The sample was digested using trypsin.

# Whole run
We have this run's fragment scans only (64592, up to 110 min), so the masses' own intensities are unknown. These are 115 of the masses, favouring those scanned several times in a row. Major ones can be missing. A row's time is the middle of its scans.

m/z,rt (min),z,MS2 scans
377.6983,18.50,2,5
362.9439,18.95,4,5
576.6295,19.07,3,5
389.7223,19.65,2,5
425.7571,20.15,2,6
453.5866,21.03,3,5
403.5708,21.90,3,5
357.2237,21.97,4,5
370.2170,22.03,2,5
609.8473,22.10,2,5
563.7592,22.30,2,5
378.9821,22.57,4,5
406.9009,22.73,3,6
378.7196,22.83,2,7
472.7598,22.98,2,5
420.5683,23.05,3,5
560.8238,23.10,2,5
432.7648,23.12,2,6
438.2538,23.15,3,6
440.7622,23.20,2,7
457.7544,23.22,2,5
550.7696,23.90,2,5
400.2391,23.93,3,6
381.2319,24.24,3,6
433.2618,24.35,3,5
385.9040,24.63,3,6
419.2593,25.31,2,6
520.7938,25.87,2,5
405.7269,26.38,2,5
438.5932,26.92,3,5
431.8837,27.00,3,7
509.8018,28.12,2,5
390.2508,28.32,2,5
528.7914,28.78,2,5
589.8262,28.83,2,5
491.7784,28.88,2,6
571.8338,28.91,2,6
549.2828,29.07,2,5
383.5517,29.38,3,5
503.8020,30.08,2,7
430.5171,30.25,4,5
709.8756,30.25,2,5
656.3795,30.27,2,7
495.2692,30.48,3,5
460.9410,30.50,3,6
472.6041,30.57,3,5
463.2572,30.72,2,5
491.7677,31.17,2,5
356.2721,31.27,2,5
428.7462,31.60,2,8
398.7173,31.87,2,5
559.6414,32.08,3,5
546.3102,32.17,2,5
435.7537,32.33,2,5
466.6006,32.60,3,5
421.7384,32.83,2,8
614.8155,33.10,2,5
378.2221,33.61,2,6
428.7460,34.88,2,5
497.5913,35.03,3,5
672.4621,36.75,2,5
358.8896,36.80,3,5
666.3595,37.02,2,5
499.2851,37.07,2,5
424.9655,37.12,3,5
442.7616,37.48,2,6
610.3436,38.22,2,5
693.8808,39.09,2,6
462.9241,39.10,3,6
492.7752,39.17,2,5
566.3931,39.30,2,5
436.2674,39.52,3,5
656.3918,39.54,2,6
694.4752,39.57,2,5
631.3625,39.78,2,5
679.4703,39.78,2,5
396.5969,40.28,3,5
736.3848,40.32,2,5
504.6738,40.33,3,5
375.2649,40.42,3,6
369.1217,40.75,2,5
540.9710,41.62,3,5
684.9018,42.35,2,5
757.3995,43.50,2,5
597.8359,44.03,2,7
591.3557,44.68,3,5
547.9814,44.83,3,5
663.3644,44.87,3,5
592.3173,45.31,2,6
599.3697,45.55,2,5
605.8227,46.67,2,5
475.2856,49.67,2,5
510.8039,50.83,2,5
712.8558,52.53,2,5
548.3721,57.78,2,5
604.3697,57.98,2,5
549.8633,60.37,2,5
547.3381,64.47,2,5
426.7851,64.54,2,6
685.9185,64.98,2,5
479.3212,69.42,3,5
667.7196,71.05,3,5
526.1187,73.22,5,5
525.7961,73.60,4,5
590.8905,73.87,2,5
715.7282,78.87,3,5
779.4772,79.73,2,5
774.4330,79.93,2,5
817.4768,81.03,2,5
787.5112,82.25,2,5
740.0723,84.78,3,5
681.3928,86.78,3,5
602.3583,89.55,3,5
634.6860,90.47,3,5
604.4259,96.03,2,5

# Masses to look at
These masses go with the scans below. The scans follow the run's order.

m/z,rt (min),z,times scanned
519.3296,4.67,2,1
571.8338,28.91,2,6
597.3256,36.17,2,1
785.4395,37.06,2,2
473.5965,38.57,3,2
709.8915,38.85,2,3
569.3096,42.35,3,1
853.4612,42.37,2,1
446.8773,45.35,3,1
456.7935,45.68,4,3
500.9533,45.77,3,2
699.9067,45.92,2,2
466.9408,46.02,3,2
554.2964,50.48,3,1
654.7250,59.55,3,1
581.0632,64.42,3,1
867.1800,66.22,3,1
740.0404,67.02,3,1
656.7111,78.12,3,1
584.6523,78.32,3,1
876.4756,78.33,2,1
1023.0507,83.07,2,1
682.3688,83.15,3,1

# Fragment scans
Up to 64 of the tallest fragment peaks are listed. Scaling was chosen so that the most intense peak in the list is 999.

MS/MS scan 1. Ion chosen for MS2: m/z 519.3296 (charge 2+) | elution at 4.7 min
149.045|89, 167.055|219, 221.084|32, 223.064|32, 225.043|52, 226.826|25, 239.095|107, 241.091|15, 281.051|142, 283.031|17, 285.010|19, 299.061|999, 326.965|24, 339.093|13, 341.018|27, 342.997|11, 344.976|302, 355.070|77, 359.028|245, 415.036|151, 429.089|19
Top candidate: none found

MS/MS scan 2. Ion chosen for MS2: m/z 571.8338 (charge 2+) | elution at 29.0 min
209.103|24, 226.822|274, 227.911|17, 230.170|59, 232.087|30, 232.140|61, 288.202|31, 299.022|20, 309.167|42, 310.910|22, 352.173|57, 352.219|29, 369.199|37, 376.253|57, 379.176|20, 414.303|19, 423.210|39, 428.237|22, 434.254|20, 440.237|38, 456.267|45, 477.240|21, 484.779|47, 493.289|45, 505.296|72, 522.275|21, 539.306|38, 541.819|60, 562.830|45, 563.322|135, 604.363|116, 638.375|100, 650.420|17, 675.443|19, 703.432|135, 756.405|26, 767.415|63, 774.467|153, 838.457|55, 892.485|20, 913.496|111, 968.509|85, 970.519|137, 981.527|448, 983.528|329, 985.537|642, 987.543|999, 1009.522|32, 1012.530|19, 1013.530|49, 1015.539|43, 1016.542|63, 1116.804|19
Top candidate: [TMTpro]-AEVVAHGR
Confidence: 0.99
Interpreted peaks:
232.140 → y2 +GR
369.199 → y3 +H
440.237 → y4 +A
539.306 → y5 +V
638.375 → y6 +V
767.415 → y7 +E
376.253 → b1 +[TMTpro]-A
505.296 → b2 +E
604.363 → b3 +V
703.432 → b4 +V
774.467 → b5 +A
456.267 → b6^2 +H
484.779 → b7^2 +G
352.173 → y3-NH3
423.210 → y4-NH3
522.275 → y5-NH3
562.830 → precursor-H2O^2
563.322 → precursor-NH3^2

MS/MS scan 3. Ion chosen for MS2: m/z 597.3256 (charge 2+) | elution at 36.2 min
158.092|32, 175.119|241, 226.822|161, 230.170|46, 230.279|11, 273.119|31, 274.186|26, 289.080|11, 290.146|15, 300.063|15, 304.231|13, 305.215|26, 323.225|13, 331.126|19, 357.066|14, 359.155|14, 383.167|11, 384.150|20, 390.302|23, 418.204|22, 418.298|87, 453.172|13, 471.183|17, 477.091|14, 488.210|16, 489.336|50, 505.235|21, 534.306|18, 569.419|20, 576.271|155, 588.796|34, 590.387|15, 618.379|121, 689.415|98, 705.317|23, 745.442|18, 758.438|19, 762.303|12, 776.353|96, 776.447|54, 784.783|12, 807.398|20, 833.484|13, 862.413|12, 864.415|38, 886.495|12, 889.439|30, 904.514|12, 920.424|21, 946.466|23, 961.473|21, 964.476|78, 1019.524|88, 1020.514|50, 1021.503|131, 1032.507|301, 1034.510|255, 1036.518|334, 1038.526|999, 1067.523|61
Top candidate: [TMTpro]-LAEASQDR
Confidence: 0.99
Interpreted peaks:
175.119 → y1 +R
290.146 → y2 +D
418.204 → y3 +Q
505.235 → y4 +S
576.271 → y5 +A
705.317 → y6 +E
776.353 → y7 +A
418.298 → b1 +[TMTpro]-L
489.336 → b2 +A
618.379 → b3 +E
689.415 → b4 +A
776.447 → b5 +S
904.514 → b6 +Q
1019.524 → b7 +D
158.092 → y1-NH3
273.119 → y2-NH3
488.210 → y4-NH3
758.438 → b5-H2O
886.495 → b6-H2O
390.302 → a1
590.387 → a3
331.126 → int SQD
359.155 → int AEAS
305.215 → whole tag

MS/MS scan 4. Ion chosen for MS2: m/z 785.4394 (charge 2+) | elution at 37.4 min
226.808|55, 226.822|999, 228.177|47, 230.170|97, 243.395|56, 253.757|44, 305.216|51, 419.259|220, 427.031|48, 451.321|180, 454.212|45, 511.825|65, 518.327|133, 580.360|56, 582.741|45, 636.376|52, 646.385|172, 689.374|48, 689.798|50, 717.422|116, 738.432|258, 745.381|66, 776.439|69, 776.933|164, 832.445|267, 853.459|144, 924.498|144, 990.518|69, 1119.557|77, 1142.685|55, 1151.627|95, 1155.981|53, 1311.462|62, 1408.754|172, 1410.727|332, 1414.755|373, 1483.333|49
Top candidate: [TMTpro]-NVQAN[Deamidated]GTEK[TMTpro]
Confidence: 0.99
Interpreted peaks:
451.321 → y1 +K[TMTpro]
580.360 → y2 +E
738.432 → y4 +GT
853.459 → y5 +N[Deamidated]
924.498 → y6 +A
1151.627 → y8 +VQ
419.259 → b1 +[TMTpro]-N
518.327 → b2 +V
646.385 → b3 +Q
717.422 → b4 +A
832.445 → b5 +N[Deamidated]
990.518 → b7 +GT
1119.557 → b8 +E
776.439 → precursor-H2O^2
776.933 → precursor-NH3^2
305.216 → whole tag

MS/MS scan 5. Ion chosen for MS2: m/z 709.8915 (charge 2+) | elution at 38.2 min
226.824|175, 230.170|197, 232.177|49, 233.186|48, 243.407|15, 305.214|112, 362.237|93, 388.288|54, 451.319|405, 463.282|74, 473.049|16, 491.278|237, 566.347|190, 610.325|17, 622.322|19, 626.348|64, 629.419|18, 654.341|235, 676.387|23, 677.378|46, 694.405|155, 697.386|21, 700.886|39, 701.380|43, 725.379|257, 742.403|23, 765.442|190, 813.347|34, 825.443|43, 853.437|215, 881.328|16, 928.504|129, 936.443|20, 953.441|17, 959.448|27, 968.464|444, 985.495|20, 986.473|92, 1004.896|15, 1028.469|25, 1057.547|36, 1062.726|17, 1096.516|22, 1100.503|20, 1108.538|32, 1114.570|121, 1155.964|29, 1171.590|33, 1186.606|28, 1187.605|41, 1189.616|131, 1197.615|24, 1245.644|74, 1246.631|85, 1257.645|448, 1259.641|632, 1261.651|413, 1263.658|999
Top candidate: [TMTpro]-GEYAQDK[TMTpro]
Confidence: 0.99
Interpreted peaks:
451.319 → y1 +K[TMTpro]
566.347 → y2 +D
694.405 → y3 +Q
765.442 → y4 +A
928.504 → y5 +Y
1057.547 → y6 +E
362.237 → b1 +[TMTpro]-G
491.278 → b2 +E
654.341 → b3 +Y
725.379 → b4 +A
853.437 → b5 +Q
968.464 → b6 +D
677.378 → y3-NH3
463.282 → a2
626.348 → a3
697.386 → a4
825.443 → a5
700.886 → precursor-H2O^2
701.380 → precursor-NH3^2
305.214 → whole tag

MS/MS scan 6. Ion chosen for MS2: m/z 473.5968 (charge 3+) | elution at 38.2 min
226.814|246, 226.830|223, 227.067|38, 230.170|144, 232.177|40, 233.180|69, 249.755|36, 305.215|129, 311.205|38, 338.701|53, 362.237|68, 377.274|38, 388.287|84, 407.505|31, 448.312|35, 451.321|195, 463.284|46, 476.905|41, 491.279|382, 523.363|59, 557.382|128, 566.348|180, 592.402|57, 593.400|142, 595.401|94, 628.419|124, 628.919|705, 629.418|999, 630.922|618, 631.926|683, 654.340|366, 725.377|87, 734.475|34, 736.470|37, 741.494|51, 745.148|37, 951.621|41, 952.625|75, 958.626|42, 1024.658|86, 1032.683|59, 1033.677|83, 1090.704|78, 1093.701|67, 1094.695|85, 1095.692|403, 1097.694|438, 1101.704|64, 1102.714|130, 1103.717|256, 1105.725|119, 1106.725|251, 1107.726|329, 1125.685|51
The same neutral mass as scan 5, at another charge and at about the same time. Recurring here: scan 5's b1, b2, b3, b4, y1 and y2.
Top candidate: [TMTpro]-GEYAQDK[TMTpro]
Confidence: 0.98
Interpreted peaks:
451.321 → y1 +K[TMTpro]
566.348 → y2 +D
362.237 → b1 +[TMTpro]-G
491.279 → b2 +E
654.340 → b3 +Y
725.377 → b4 +A
338.701 → y3-H2O^2
463.284 → a2
305.215 → whole tag

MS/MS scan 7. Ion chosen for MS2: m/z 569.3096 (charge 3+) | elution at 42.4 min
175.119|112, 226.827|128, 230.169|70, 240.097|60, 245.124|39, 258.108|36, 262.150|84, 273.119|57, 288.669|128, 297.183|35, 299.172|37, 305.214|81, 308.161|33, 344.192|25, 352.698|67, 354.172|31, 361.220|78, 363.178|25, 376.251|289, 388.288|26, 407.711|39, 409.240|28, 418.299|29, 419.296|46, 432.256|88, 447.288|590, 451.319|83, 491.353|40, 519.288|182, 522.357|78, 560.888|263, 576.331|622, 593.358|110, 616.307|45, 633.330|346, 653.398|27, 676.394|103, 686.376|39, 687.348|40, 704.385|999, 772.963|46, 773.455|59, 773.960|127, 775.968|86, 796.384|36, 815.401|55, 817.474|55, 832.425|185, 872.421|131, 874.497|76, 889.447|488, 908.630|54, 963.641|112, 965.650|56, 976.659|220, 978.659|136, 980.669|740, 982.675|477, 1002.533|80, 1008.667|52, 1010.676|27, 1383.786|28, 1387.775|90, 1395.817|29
Top candidate: [TMTpro]-AAEQLGQANSAVSR
Confidence: 0.99
Interpreted peaks:
175.119 → y1 +R
262.150 → y2 +S
361.220 → y3 +V
432.256 → y4 +A
519.288 → y5 +S
633.330 → y6 +N
832.425 → y8 +QA
889.447 → y9 +G
1002.533 → y10 +L
376.251 → b1 +[TMTpro]-A
447.288 → b2 +A
576.331 → b3 +E
704.385 → b4 +Q
817.474 → b5 +L
874.497 → b6 +G
245.124 → y2-NH3
344.192 → y3-NH3
616.307 → y6-NH3
308.161 → y6-H2O^2
687.348 → y7-NH3
815.401 → y8-NH3
407.711 → y8-H2O^2
872.421 → y9-NH3
686.376 → b4-H2O
419.296 → a2
676.394 → a4
240.097 → int EQ-H2O
258.108 → int EQ
273.119 → int ANS
299.172 → int QLG
305.214 → whole tag

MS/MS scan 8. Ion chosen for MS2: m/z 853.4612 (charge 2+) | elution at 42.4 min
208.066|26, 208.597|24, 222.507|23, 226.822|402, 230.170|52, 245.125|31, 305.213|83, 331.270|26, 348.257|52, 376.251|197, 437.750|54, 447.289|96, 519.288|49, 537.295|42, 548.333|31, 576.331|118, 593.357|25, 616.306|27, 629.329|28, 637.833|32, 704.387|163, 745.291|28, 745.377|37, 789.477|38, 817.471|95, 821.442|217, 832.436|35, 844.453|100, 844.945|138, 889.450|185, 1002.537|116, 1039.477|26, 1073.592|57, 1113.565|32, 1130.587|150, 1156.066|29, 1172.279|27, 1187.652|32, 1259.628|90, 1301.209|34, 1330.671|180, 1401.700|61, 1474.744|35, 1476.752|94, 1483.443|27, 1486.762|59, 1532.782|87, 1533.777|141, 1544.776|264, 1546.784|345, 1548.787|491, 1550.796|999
Same neutral mass as scan 7, in a different charge state and at about the same time. Recurring here: scan 7's b1, b2, b3, b4, b5, y5, y8 and y9.
Top candidate: [TMTpro]-AAEQLGQANSAVSR
Confidence: 0.99
Interpreted peaks:
519.288 → y5
832.436 → y8 +QAN
889.450 → y9 +G
1130.587 → y11 +QL
1259.628 → y12 +E
1330.671 → y13 +A
376.251 → b1 +[TMTpro]-A
447.289 → b2 +A
576.331 → b3 +E
704.387 → b4 +Q
817.471 → b5 +L
1002.537 → b7 +GQ
1073.592 → b8 +A
245.125 → y2-NH3
616.306 → y6-NH3
1113.565 → y11-NH3
348.257 → a1
548.333 → a3
789.477 → a5
844.453 → precursor-H2O^2
844.945 → precursor-NH3^2
305.213 → whole tag

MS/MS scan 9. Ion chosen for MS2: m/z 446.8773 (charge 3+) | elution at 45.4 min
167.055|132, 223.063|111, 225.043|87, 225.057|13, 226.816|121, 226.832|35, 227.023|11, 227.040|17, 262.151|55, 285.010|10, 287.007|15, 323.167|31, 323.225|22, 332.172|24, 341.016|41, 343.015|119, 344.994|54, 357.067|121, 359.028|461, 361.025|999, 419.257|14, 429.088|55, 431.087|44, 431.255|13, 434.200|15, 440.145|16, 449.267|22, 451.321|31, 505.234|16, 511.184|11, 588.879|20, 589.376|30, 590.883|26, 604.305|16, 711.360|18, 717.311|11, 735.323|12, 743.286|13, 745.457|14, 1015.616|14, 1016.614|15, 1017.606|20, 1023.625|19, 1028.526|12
Top candidate: not identified

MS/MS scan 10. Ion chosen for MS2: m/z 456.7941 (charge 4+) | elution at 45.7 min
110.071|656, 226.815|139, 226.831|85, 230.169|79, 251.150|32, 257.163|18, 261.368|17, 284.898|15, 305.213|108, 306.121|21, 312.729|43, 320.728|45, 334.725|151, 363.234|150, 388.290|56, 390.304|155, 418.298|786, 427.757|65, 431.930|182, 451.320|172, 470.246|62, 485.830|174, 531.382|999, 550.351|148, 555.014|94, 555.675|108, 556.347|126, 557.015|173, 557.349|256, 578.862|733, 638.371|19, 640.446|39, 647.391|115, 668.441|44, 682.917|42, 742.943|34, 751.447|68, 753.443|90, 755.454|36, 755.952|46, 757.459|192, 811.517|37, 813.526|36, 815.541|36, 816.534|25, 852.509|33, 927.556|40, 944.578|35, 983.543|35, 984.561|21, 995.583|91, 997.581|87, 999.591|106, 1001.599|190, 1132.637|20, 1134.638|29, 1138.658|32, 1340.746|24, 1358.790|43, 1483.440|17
Top candidate: [TMTpro]-LLHGESK[TMTpro]K[TMTpro]
Confidence: 0.99
Interpreted peaks:
451.320 → y1 +K[TMTpro]
485.830 → y3^2 +SK[TMTpro]
550.351 → y4^2 +E
578.862 → y5^2 +G
647.391 → y6^2 +H
431.930 → y6^3
418.298 → b1 +[TMTpro]-L
531.382 → b2 +L
668.441 → b3 +H
334.725 → b3^2
363.234 → b4^2 +G
427.757 → b5^2 +E
390.304 → a1
640.446 → a3
251.150 → int LH
110.071 → imm H
305.213 → whole tag

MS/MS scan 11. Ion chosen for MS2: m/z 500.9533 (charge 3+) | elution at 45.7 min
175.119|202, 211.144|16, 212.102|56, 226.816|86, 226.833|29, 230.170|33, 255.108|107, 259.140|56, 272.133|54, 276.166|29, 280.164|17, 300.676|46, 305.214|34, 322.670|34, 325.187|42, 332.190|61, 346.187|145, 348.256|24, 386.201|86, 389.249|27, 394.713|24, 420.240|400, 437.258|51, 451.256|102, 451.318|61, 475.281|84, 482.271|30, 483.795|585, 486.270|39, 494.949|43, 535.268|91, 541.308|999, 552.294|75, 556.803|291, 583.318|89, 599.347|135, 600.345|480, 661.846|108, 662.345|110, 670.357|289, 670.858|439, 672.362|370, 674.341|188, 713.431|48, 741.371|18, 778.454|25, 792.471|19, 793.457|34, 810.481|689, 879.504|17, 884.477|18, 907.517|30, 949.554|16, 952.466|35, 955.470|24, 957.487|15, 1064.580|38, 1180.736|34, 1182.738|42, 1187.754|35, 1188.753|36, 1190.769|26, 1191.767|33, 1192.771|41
Top candidate: [TMTpro]-DDRPLPNITR
Confidence: 0.99
Interpreted peaks:
175.119 → y1 +R
276.166 → y2 +T
389.249 → y3 +I
600.345 → y5 +PN
300.676 → y5^2
713.431 → y6 +L
810.481 → y7 +P
483.795 → y8^2 +R
541.308 → y9^2 +D
420.240 → b1 +[TMTpro]-D
535.268 → b2 +D
346.187 → b3^2 +R
394.713 → b4^2 +P
451.256 → b5^2 +L
556.803 → b7^2 +PN
259.140 → y2-NH3
486.270 → y4-NH3
583.318 → y5-NH3
792.471 → y7-H2O
793.457 → y7-NH3
949.554 → y8-NH3
475.281 → y8-NH3^2
1064.580 → y9-NH3
674.341 → b3-NH3
386.201 → b4-NH3^2
884.477 → b5-NH3
494.949 → precursor-H2O^3
211.144 → int PL
212.102 → int PN
272.133 → int DR
325.187 → int LPN
482.271 → int DRPL
305.214 → whole tag

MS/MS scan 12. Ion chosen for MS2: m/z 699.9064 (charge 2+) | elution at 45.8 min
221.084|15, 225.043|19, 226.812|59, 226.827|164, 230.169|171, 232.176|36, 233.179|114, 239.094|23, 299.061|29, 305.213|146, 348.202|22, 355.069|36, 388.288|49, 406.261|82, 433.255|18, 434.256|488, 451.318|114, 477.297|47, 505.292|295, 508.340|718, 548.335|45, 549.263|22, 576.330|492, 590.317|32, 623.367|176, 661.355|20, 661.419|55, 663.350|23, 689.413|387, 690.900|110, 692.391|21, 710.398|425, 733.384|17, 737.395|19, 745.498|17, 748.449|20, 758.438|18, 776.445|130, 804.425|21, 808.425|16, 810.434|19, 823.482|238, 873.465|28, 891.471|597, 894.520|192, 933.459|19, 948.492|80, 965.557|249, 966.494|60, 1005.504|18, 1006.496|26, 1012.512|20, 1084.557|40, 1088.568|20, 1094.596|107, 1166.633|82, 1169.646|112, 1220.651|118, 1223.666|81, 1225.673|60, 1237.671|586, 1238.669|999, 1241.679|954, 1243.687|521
Top candidate: [TMTpro]-EAALSDGK[TMTpro]
Confidence: 0.99
Interpreted peaks:
451.318 → y1 +K[TMTpro]
508.340 → y2 +G
623.367 → y3 +D
710.398 → y4 +S
823.482 → y5 +L
894.520 → y6 +A
965.557 → y7 +A
434.256 → b1 +[TMTpro]-E
505.292 → b2 +A
576.330 → b3 +A
689.413 → b4 +L
776.445 → b5 +S
891.471 → b6 +D
948.492 → b7 +G
692.391 → y4-H2O
758.438 → b5-H2O
873.465 → b6-H2O
406.261 → a1
477.297 → a2
548.335 → a3
661.419 → a4
748.449 → a5
690.900 → precursor-H2O^2
305.213 → whole tag

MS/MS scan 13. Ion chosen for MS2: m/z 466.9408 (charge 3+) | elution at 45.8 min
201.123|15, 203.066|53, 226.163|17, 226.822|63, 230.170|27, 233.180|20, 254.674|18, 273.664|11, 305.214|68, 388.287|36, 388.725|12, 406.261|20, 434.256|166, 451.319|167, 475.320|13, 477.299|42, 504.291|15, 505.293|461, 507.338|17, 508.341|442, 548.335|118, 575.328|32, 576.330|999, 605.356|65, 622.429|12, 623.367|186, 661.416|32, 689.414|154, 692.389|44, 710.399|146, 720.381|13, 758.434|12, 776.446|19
Same neutral mass as scan 12, at another charge and at about the same time. The peaks in common include that scan's b2, b3, b4, b5, y1, y2, y3 and y4.
Top candidate: [TMTpro]-EAALSDGK[TMTpro]
Confidence: 0.99
Interpreted peaks:
451.319 → y1 +K[TMTpro]
226.163 → y1^2
508.341 → y2 +G
254.674 → y2^2
623.367 → y3 +D
710.399 → y4 +S
434.256 → b1 +[TMTpro]-E
505.293 → b2 +A
576.330 → b3 +A
689.414 → b4 +L
776.446 → b5 +S
605.356 → y3-H2O
692.389 → y4-H2O
758.434 → b5-H2O
406.261 → a1
477.299 → a2
548.335 → a3
661.416 → a4
201.123 → int LS
203.066 → int SD
305.214 → whole tag

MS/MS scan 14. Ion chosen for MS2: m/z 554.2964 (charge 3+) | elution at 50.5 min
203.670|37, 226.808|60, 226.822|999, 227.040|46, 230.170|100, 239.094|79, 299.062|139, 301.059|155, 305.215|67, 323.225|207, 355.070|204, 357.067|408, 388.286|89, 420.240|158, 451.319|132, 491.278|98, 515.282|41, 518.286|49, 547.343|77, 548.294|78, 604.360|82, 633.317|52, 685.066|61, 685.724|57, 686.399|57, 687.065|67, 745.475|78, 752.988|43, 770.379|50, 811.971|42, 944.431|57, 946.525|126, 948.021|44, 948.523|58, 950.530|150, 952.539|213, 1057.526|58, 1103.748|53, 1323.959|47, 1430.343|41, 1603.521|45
Top candidate: [TMTpro]-DAILSSHDETLR
Confidence: 0.90
Interpreted peaks:
518.286 → y4
633.317 → y5 +D
770.379 → y6 +H
944.431 → y8 +SS
1057.526 → y9 +L
420.240 → b1 +[TMTpro]-D
491.278 → b2 +A
604.360 → b3 +I
548.294 → precursor-H2O^3
305.215 → whole tag

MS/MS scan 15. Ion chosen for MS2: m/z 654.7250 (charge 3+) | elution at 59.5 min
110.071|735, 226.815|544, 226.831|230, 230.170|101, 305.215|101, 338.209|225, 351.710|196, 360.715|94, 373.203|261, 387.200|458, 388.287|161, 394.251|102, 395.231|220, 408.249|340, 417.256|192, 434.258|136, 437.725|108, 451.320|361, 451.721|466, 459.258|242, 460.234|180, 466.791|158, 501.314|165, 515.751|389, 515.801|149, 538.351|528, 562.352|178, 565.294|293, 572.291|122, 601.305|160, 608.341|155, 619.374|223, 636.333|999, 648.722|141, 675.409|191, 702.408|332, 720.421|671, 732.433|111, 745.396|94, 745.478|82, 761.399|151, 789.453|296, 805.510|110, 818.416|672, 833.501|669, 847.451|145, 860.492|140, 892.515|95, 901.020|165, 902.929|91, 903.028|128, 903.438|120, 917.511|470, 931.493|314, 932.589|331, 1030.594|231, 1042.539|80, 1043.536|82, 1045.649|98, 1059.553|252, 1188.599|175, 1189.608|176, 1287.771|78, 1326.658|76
Top candidate: [TMTpro]-SVAGTIVLGAGGHSK[TMTpro]
Confidence: 0.99
Interpreted peaks:
451.320 → y1 +K[TMTpro]
538.351 → y2 +S
675.409 → y3 +H
338.209 → y3^2
732.433 → y4 +G
789.453 → y5 +G
395.231 → y5^2
860.492 → y6 +A
917.511 → y7 +G
459.258 → y7^2
1030.594 → y8 +L
515.801 → y8^2
562.352 → b3 +[TMTpro]-SVA
619.374 → b4 +G
720.421 → b5 +T
833.501 → b6 +I
1045.649 → b8 +VL
702.408 → b5-H2O
805.510 → a6
648.722 → precursor-H2O^3
110.071 → imm H
305.215 → whole tag

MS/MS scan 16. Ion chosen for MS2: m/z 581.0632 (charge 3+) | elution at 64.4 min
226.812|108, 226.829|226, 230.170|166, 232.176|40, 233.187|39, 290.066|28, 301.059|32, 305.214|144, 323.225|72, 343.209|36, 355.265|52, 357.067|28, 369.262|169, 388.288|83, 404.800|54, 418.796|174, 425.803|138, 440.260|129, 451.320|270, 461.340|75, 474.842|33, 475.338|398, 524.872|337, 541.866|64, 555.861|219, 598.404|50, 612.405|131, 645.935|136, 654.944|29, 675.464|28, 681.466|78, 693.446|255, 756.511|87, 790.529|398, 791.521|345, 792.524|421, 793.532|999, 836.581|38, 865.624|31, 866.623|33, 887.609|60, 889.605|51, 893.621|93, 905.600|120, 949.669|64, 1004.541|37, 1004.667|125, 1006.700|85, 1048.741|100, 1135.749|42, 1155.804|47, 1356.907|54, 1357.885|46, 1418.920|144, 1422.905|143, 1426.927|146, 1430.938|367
Top candidate: [TMTpro]-K[TMTpro]VLVIEK[TMTpro]
Confidence: 0.95
Interpreted peaks:
451.320 → y1 +K[TMTpro]
693.446 → y3 +IE
905.600 → y5 +LV
1004.667 → y6 +V
369.262 → b1^2 +[TMTpro]-K[TMTpro]
836.581 → b2 +V
418.796 → b2^2
949.669 → b3 +L
475.338 → b3^2
1048.741 → b4 +V
524.872 → b4^2
645.935 → b6^2 +IE
305.214 → whole tag

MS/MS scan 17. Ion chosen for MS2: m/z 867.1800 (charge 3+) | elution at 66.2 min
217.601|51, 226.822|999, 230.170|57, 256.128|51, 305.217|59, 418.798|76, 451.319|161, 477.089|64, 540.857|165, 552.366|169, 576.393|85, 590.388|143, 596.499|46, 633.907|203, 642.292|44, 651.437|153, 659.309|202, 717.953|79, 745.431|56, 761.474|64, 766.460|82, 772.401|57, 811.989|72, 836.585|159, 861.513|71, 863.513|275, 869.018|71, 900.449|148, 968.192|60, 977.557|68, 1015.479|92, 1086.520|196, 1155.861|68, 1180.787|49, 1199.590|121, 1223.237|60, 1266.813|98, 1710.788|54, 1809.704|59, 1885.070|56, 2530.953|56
Top candidate: [TMTpro]-K[TMTpro]VPFVSPASTNPDVTK[TMTpro]
Confidence: 0.99
Interpreted peaks:
451.319 → y1 +K[TMTpro]
552.366 → y2 +T
651.437 → y3 +V
766.460 → y4 +D
863.513 → y5 +P
977.557 → y6 +N
836.585 → b2 +[TMTpro]-K[TMTpro]V
418.798 → b2^2
540.857 → b4^2 +PF
590.388 → b5^2 +V
1266.813 → b6 +S
633.907 → b6^2
717.953 → b8^2 +PA
761.474 → b9^2 +S
811.989 → b10^2 +T
869.018 → b11^2 +N
861.513 → precursor-NH3^3
256.128 → int SPA
305.217 → whole tag

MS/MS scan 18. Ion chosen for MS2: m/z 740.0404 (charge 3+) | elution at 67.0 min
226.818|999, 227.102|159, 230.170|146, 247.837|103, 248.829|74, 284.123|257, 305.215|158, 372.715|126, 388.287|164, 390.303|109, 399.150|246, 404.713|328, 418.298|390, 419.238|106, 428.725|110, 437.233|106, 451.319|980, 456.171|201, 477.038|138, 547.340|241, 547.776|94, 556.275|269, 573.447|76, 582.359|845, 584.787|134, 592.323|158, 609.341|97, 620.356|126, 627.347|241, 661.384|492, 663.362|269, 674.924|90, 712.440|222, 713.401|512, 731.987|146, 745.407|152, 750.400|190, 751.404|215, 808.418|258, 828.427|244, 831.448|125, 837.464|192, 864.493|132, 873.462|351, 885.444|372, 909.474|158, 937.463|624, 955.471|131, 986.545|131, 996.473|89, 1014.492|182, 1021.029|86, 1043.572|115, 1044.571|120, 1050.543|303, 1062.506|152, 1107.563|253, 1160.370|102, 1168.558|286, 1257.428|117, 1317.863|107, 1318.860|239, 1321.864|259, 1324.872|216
Top candidate: [TMTpro]-LENM[Oxidation]EIGPEGDMMK[TMTpro]
Confidence: 0.99
Interpreted peaks:
451.319 → y1 +K[TMTpro]
582.359 → y2 +M
713.401 → y3 +M
828.427 → y4 +D
885.444 → y5 +G
1014.492 → y6 +E
556.275 → y7^2 +P
1168.558 → y8 +G
584.787 → y8^2
418.298 → b1 +[TMTpro]-L
547.340 → b2 +E
661.384 → b3 +N
808.418 → b4 +M[Oxidation]
937.463 → b5 +E
1050.543 → b6 +I
1107.563 → b7 +G
996.473 → y6-H2O
873.462 → b5-CH4SO
986.545 → b6-CH4SO
1043.572 → b7-CH4SO
390.303 → a1
227.102 → int PE
284.123 → int GPE
399.150 → int PEGD
305.215 → whole tag
1044.571 → b7-CH4SO M+1

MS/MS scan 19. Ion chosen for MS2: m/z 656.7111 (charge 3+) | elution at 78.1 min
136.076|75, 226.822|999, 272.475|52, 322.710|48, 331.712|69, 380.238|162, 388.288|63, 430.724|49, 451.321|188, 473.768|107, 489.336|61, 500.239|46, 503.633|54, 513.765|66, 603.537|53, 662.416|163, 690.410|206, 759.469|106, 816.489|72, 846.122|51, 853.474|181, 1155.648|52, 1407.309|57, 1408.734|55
Top candidate: [TMTpro]-GNTLYWIGPPGGK[TMTpro]
Confidence: 0.99
Interpreted peaks:
451.321 → y1 +K[TMTpro]
662.416 → y4 +PGG
331.712 → y4^2
759.469 → y5 +P
380.238 → y5^2
816.489 → y6 +G
690.410 → b4
853.474 → b5 +Y
136.076 → imm Y

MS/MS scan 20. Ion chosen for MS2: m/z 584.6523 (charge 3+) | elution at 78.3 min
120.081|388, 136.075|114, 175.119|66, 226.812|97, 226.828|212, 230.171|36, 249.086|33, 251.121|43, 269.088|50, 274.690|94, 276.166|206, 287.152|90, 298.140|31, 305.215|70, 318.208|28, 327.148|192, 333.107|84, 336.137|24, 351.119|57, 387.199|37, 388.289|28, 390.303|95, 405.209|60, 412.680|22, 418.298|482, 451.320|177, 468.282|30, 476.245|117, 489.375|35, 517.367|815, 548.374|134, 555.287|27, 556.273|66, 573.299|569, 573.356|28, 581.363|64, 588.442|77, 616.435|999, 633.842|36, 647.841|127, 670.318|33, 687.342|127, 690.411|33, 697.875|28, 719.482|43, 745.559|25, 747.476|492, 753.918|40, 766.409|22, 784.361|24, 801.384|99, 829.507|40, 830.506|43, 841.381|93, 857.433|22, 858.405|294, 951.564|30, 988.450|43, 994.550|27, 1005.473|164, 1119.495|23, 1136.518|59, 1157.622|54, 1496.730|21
Top candidate: [TMTpro]-LVVMFGNNPAETR
Confidence: 0.99
Interpreted peaks:
175.119 → y1 +R
276.166 → y2 +T
405.209 → y3 +E
476.245 → y4 +A
573.299 → y5 +P
287.152 → y5^2
687.342 → y6 +N
801.384 → y7 +N
858.405 → y8 +G
1005.473 → y9 +F
1136.518 → y10 +M
418.298 → b1 +[TMTpro]-L
517.367 → b2 +V
616.435 → b3 +V
747.476 → b4 +M
951.564 → b6 +FG
387.199 → y3-H2O
555.287 → y5-H2O
556.273 → y5-NH3
670.318 → y6-NH3
784.361 → y7-NH3
841.381 → y8-NH3
988.450 → y9-NH3
1119.495 → y10-NH3
390.303 → a1
489.375 → a2
588.442 → a3
719.482 → a4
298.140 → int PAE
336.137 → int MFG
120.081 → imm F
305.215 → whole tag

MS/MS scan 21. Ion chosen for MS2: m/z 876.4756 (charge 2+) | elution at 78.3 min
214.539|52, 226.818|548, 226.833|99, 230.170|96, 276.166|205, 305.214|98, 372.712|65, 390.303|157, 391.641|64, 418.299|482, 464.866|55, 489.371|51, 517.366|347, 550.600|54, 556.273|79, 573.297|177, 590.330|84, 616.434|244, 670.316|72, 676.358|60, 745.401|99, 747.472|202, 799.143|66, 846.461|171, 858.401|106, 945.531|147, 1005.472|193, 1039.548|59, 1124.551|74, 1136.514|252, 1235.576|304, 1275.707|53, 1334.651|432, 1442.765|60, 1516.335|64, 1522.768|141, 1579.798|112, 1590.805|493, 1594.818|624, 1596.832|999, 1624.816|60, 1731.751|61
Same neutral mass as scan 20, in a different charge state and at about the same time. Recurring here: scan 20's b2, b3, b4, y2, y5, y8, y9 and y10.
Top candidate: [TMTpro]-LVVMFGNNPAETR
Confidence: 0.99
Interpreted peaks:
276.166 → y2 +TR
573.297 → y5 +PAE
858.401 → y8 +GNN
1005.472 → y9 +F
1136.514 → y10 +M
1235.576 → y11 +V
1334.651 → y12 +V
418.299 → b1 +[TMTpro]-L
517.366 → b2 +V
616.434 → b3 +V
747.472 → b4 +M
556.273 → y5-NH3
670.316 → y6-NH3
390.303 → a1
489.371 → a2
305.214 → whole tag

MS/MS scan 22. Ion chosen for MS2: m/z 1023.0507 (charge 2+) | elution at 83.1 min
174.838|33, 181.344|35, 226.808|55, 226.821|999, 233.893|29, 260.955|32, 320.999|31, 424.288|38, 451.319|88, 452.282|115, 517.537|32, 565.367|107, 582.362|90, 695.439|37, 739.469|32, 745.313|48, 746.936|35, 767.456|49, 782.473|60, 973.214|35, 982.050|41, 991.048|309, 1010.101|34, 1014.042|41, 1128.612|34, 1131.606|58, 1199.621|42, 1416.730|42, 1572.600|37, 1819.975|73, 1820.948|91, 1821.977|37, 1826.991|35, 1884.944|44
Top candidate: [TMTpro]-FLTTM[Oxidation]GYESLMK[TMTpro]
Confidence: 0.99
Interpreted peaks:
451.319 → y1 +K[TMTpro]
582.362 → y2 +M
695.439 → y3 +L
782.473 → y4 +S
1131.606 → y7 +GYE
452.282 → b1 +[TMTpro]-F
565.367 → b2 +L
767.456 → b4 +TT
1416.730 → y10-CH4SO
1199.621 → b8-CH4SO
424.288 → a1
739.469 → a4
991.048 → precursor-CH4SO^2
1014.042 → precursor-H2O^2

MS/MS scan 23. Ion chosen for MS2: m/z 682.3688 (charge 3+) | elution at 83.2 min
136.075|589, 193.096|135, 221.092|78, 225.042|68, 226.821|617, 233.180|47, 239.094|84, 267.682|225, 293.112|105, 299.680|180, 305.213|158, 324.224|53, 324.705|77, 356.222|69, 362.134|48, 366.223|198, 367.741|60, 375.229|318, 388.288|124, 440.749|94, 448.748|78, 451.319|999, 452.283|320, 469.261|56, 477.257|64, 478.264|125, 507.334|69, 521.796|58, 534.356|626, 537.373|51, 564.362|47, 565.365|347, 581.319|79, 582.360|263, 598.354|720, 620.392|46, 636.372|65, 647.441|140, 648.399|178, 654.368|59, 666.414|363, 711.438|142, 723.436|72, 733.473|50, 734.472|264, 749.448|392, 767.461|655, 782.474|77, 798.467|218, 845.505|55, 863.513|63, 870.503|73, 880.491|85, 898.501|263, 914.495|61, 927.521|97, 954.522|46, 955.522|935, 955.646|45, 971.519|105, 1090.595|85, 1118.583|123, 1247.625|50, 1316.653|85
Same neutral mass as scan 22, in a different charge state and at about the same time. A modification may sit on another residue here, which would move the fragments between the two sites. Shared peaks include scan 22's b1, b2, b4 and y1.
Top candidate: [TMTpro]-FLTTMGYESLM[Oxidation]K[TMTpro]
Confidence: 0.99
Interpreted peaks:
451.319 → y1 +K[TMTpro]
598.354 → y2 +M[Oxidation]
299.680 → y2^2
711.438 → y3 +L
356.222 → y3^2
798.467 → y4 +S
452.283 → b1 +[TMTpro]-F
565.365 → b2 +L
666.414 → b3 +T
767.461 → b4 +T
898.501 → b5 +M
955.522 → b6 +G
1118.583 → b7 +Y
1247.625 → b8 +E
534.356 → y2-CH4SO
267.682 → y2-CH4SO^2
647.441 → y3-CH4SO
324.224 → y3-CH4SO^2
734.472 → y4-CH4SO
863.513 → y5-CH4SO
648.399 → b3-H2O
749.448 → b4-H2O
880.491 → b5-H2O
1316.653 → b9-H2O
537.373 → a2
870.503 → a5
927.521 → a6
1090.595 → a7
193.096 → int GY-CO
221.092 → int GY
293.112 → int YE
136.075 → imm Y
305.213 → whole tag

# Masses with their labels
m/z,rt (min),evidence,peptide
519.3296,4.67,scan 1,unassigned
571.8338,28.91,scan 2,[TMTpro]-AEVVAHGR
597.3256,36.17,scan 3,[TMTpro]-LAEASQDR
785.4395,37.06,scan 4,[TMTpro]-NVQAN[Deamidated]GTEK[TMTpro]
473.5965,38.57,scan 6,[TMTpro]-GEYAQDK[TMTpro]
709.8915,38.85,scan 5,[TMTpro]-GEYAQDK[TMTpro]
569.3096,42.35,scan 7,[TMTpro]-AAEQLGQANSAVSR
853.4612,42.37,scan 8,[TMTpro]-AAEQLGQANSAVSR
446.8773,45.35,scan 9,unassigned
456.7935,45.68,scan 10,[TMTpro]-LLHGESK[TMTpro]K[TMTpro]
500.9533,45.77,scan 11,[TMTpro]-DDRPLPNITR
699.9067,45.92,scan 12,[TMTpro]-EAALSDGK[TMTpro]
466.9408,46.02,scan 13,[TMTpro]-EAALSDGK[TMTpro]
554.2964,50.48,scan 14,[TMTpro]-DAILSSHDETLR
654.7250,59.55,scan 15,[TMTpro]-SVAGTIVLGAGGHSK[TMTpro]
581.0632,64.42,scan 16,[TMTpro]-K[TMTpro]VLVIEK[TMTpro]
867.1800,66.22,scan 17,[TMTpro]-K[TMTpro]VPFVSPASTNPDVTK[TMTpro]
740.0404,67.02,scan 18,[TMTpro]-LENM[Oxidation]EIGPEGDMMK[TMTpro]
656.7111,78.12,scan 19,[TMTpro]-GNTLYWIGPPGGK[TMTpro]
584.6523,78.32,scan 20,[TMTpro]-LVVMFGNNPAETR
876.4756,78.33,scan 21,[TMTpro]-LVVMFGNNPAETR
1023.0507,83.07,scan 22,[TMTpro]-FLTTM[Oxidation]GYESLMK[TMTpro]
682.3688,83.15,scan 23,[TMTpro]-FLTTMGYESLM[Oxidation]K[TMTpro]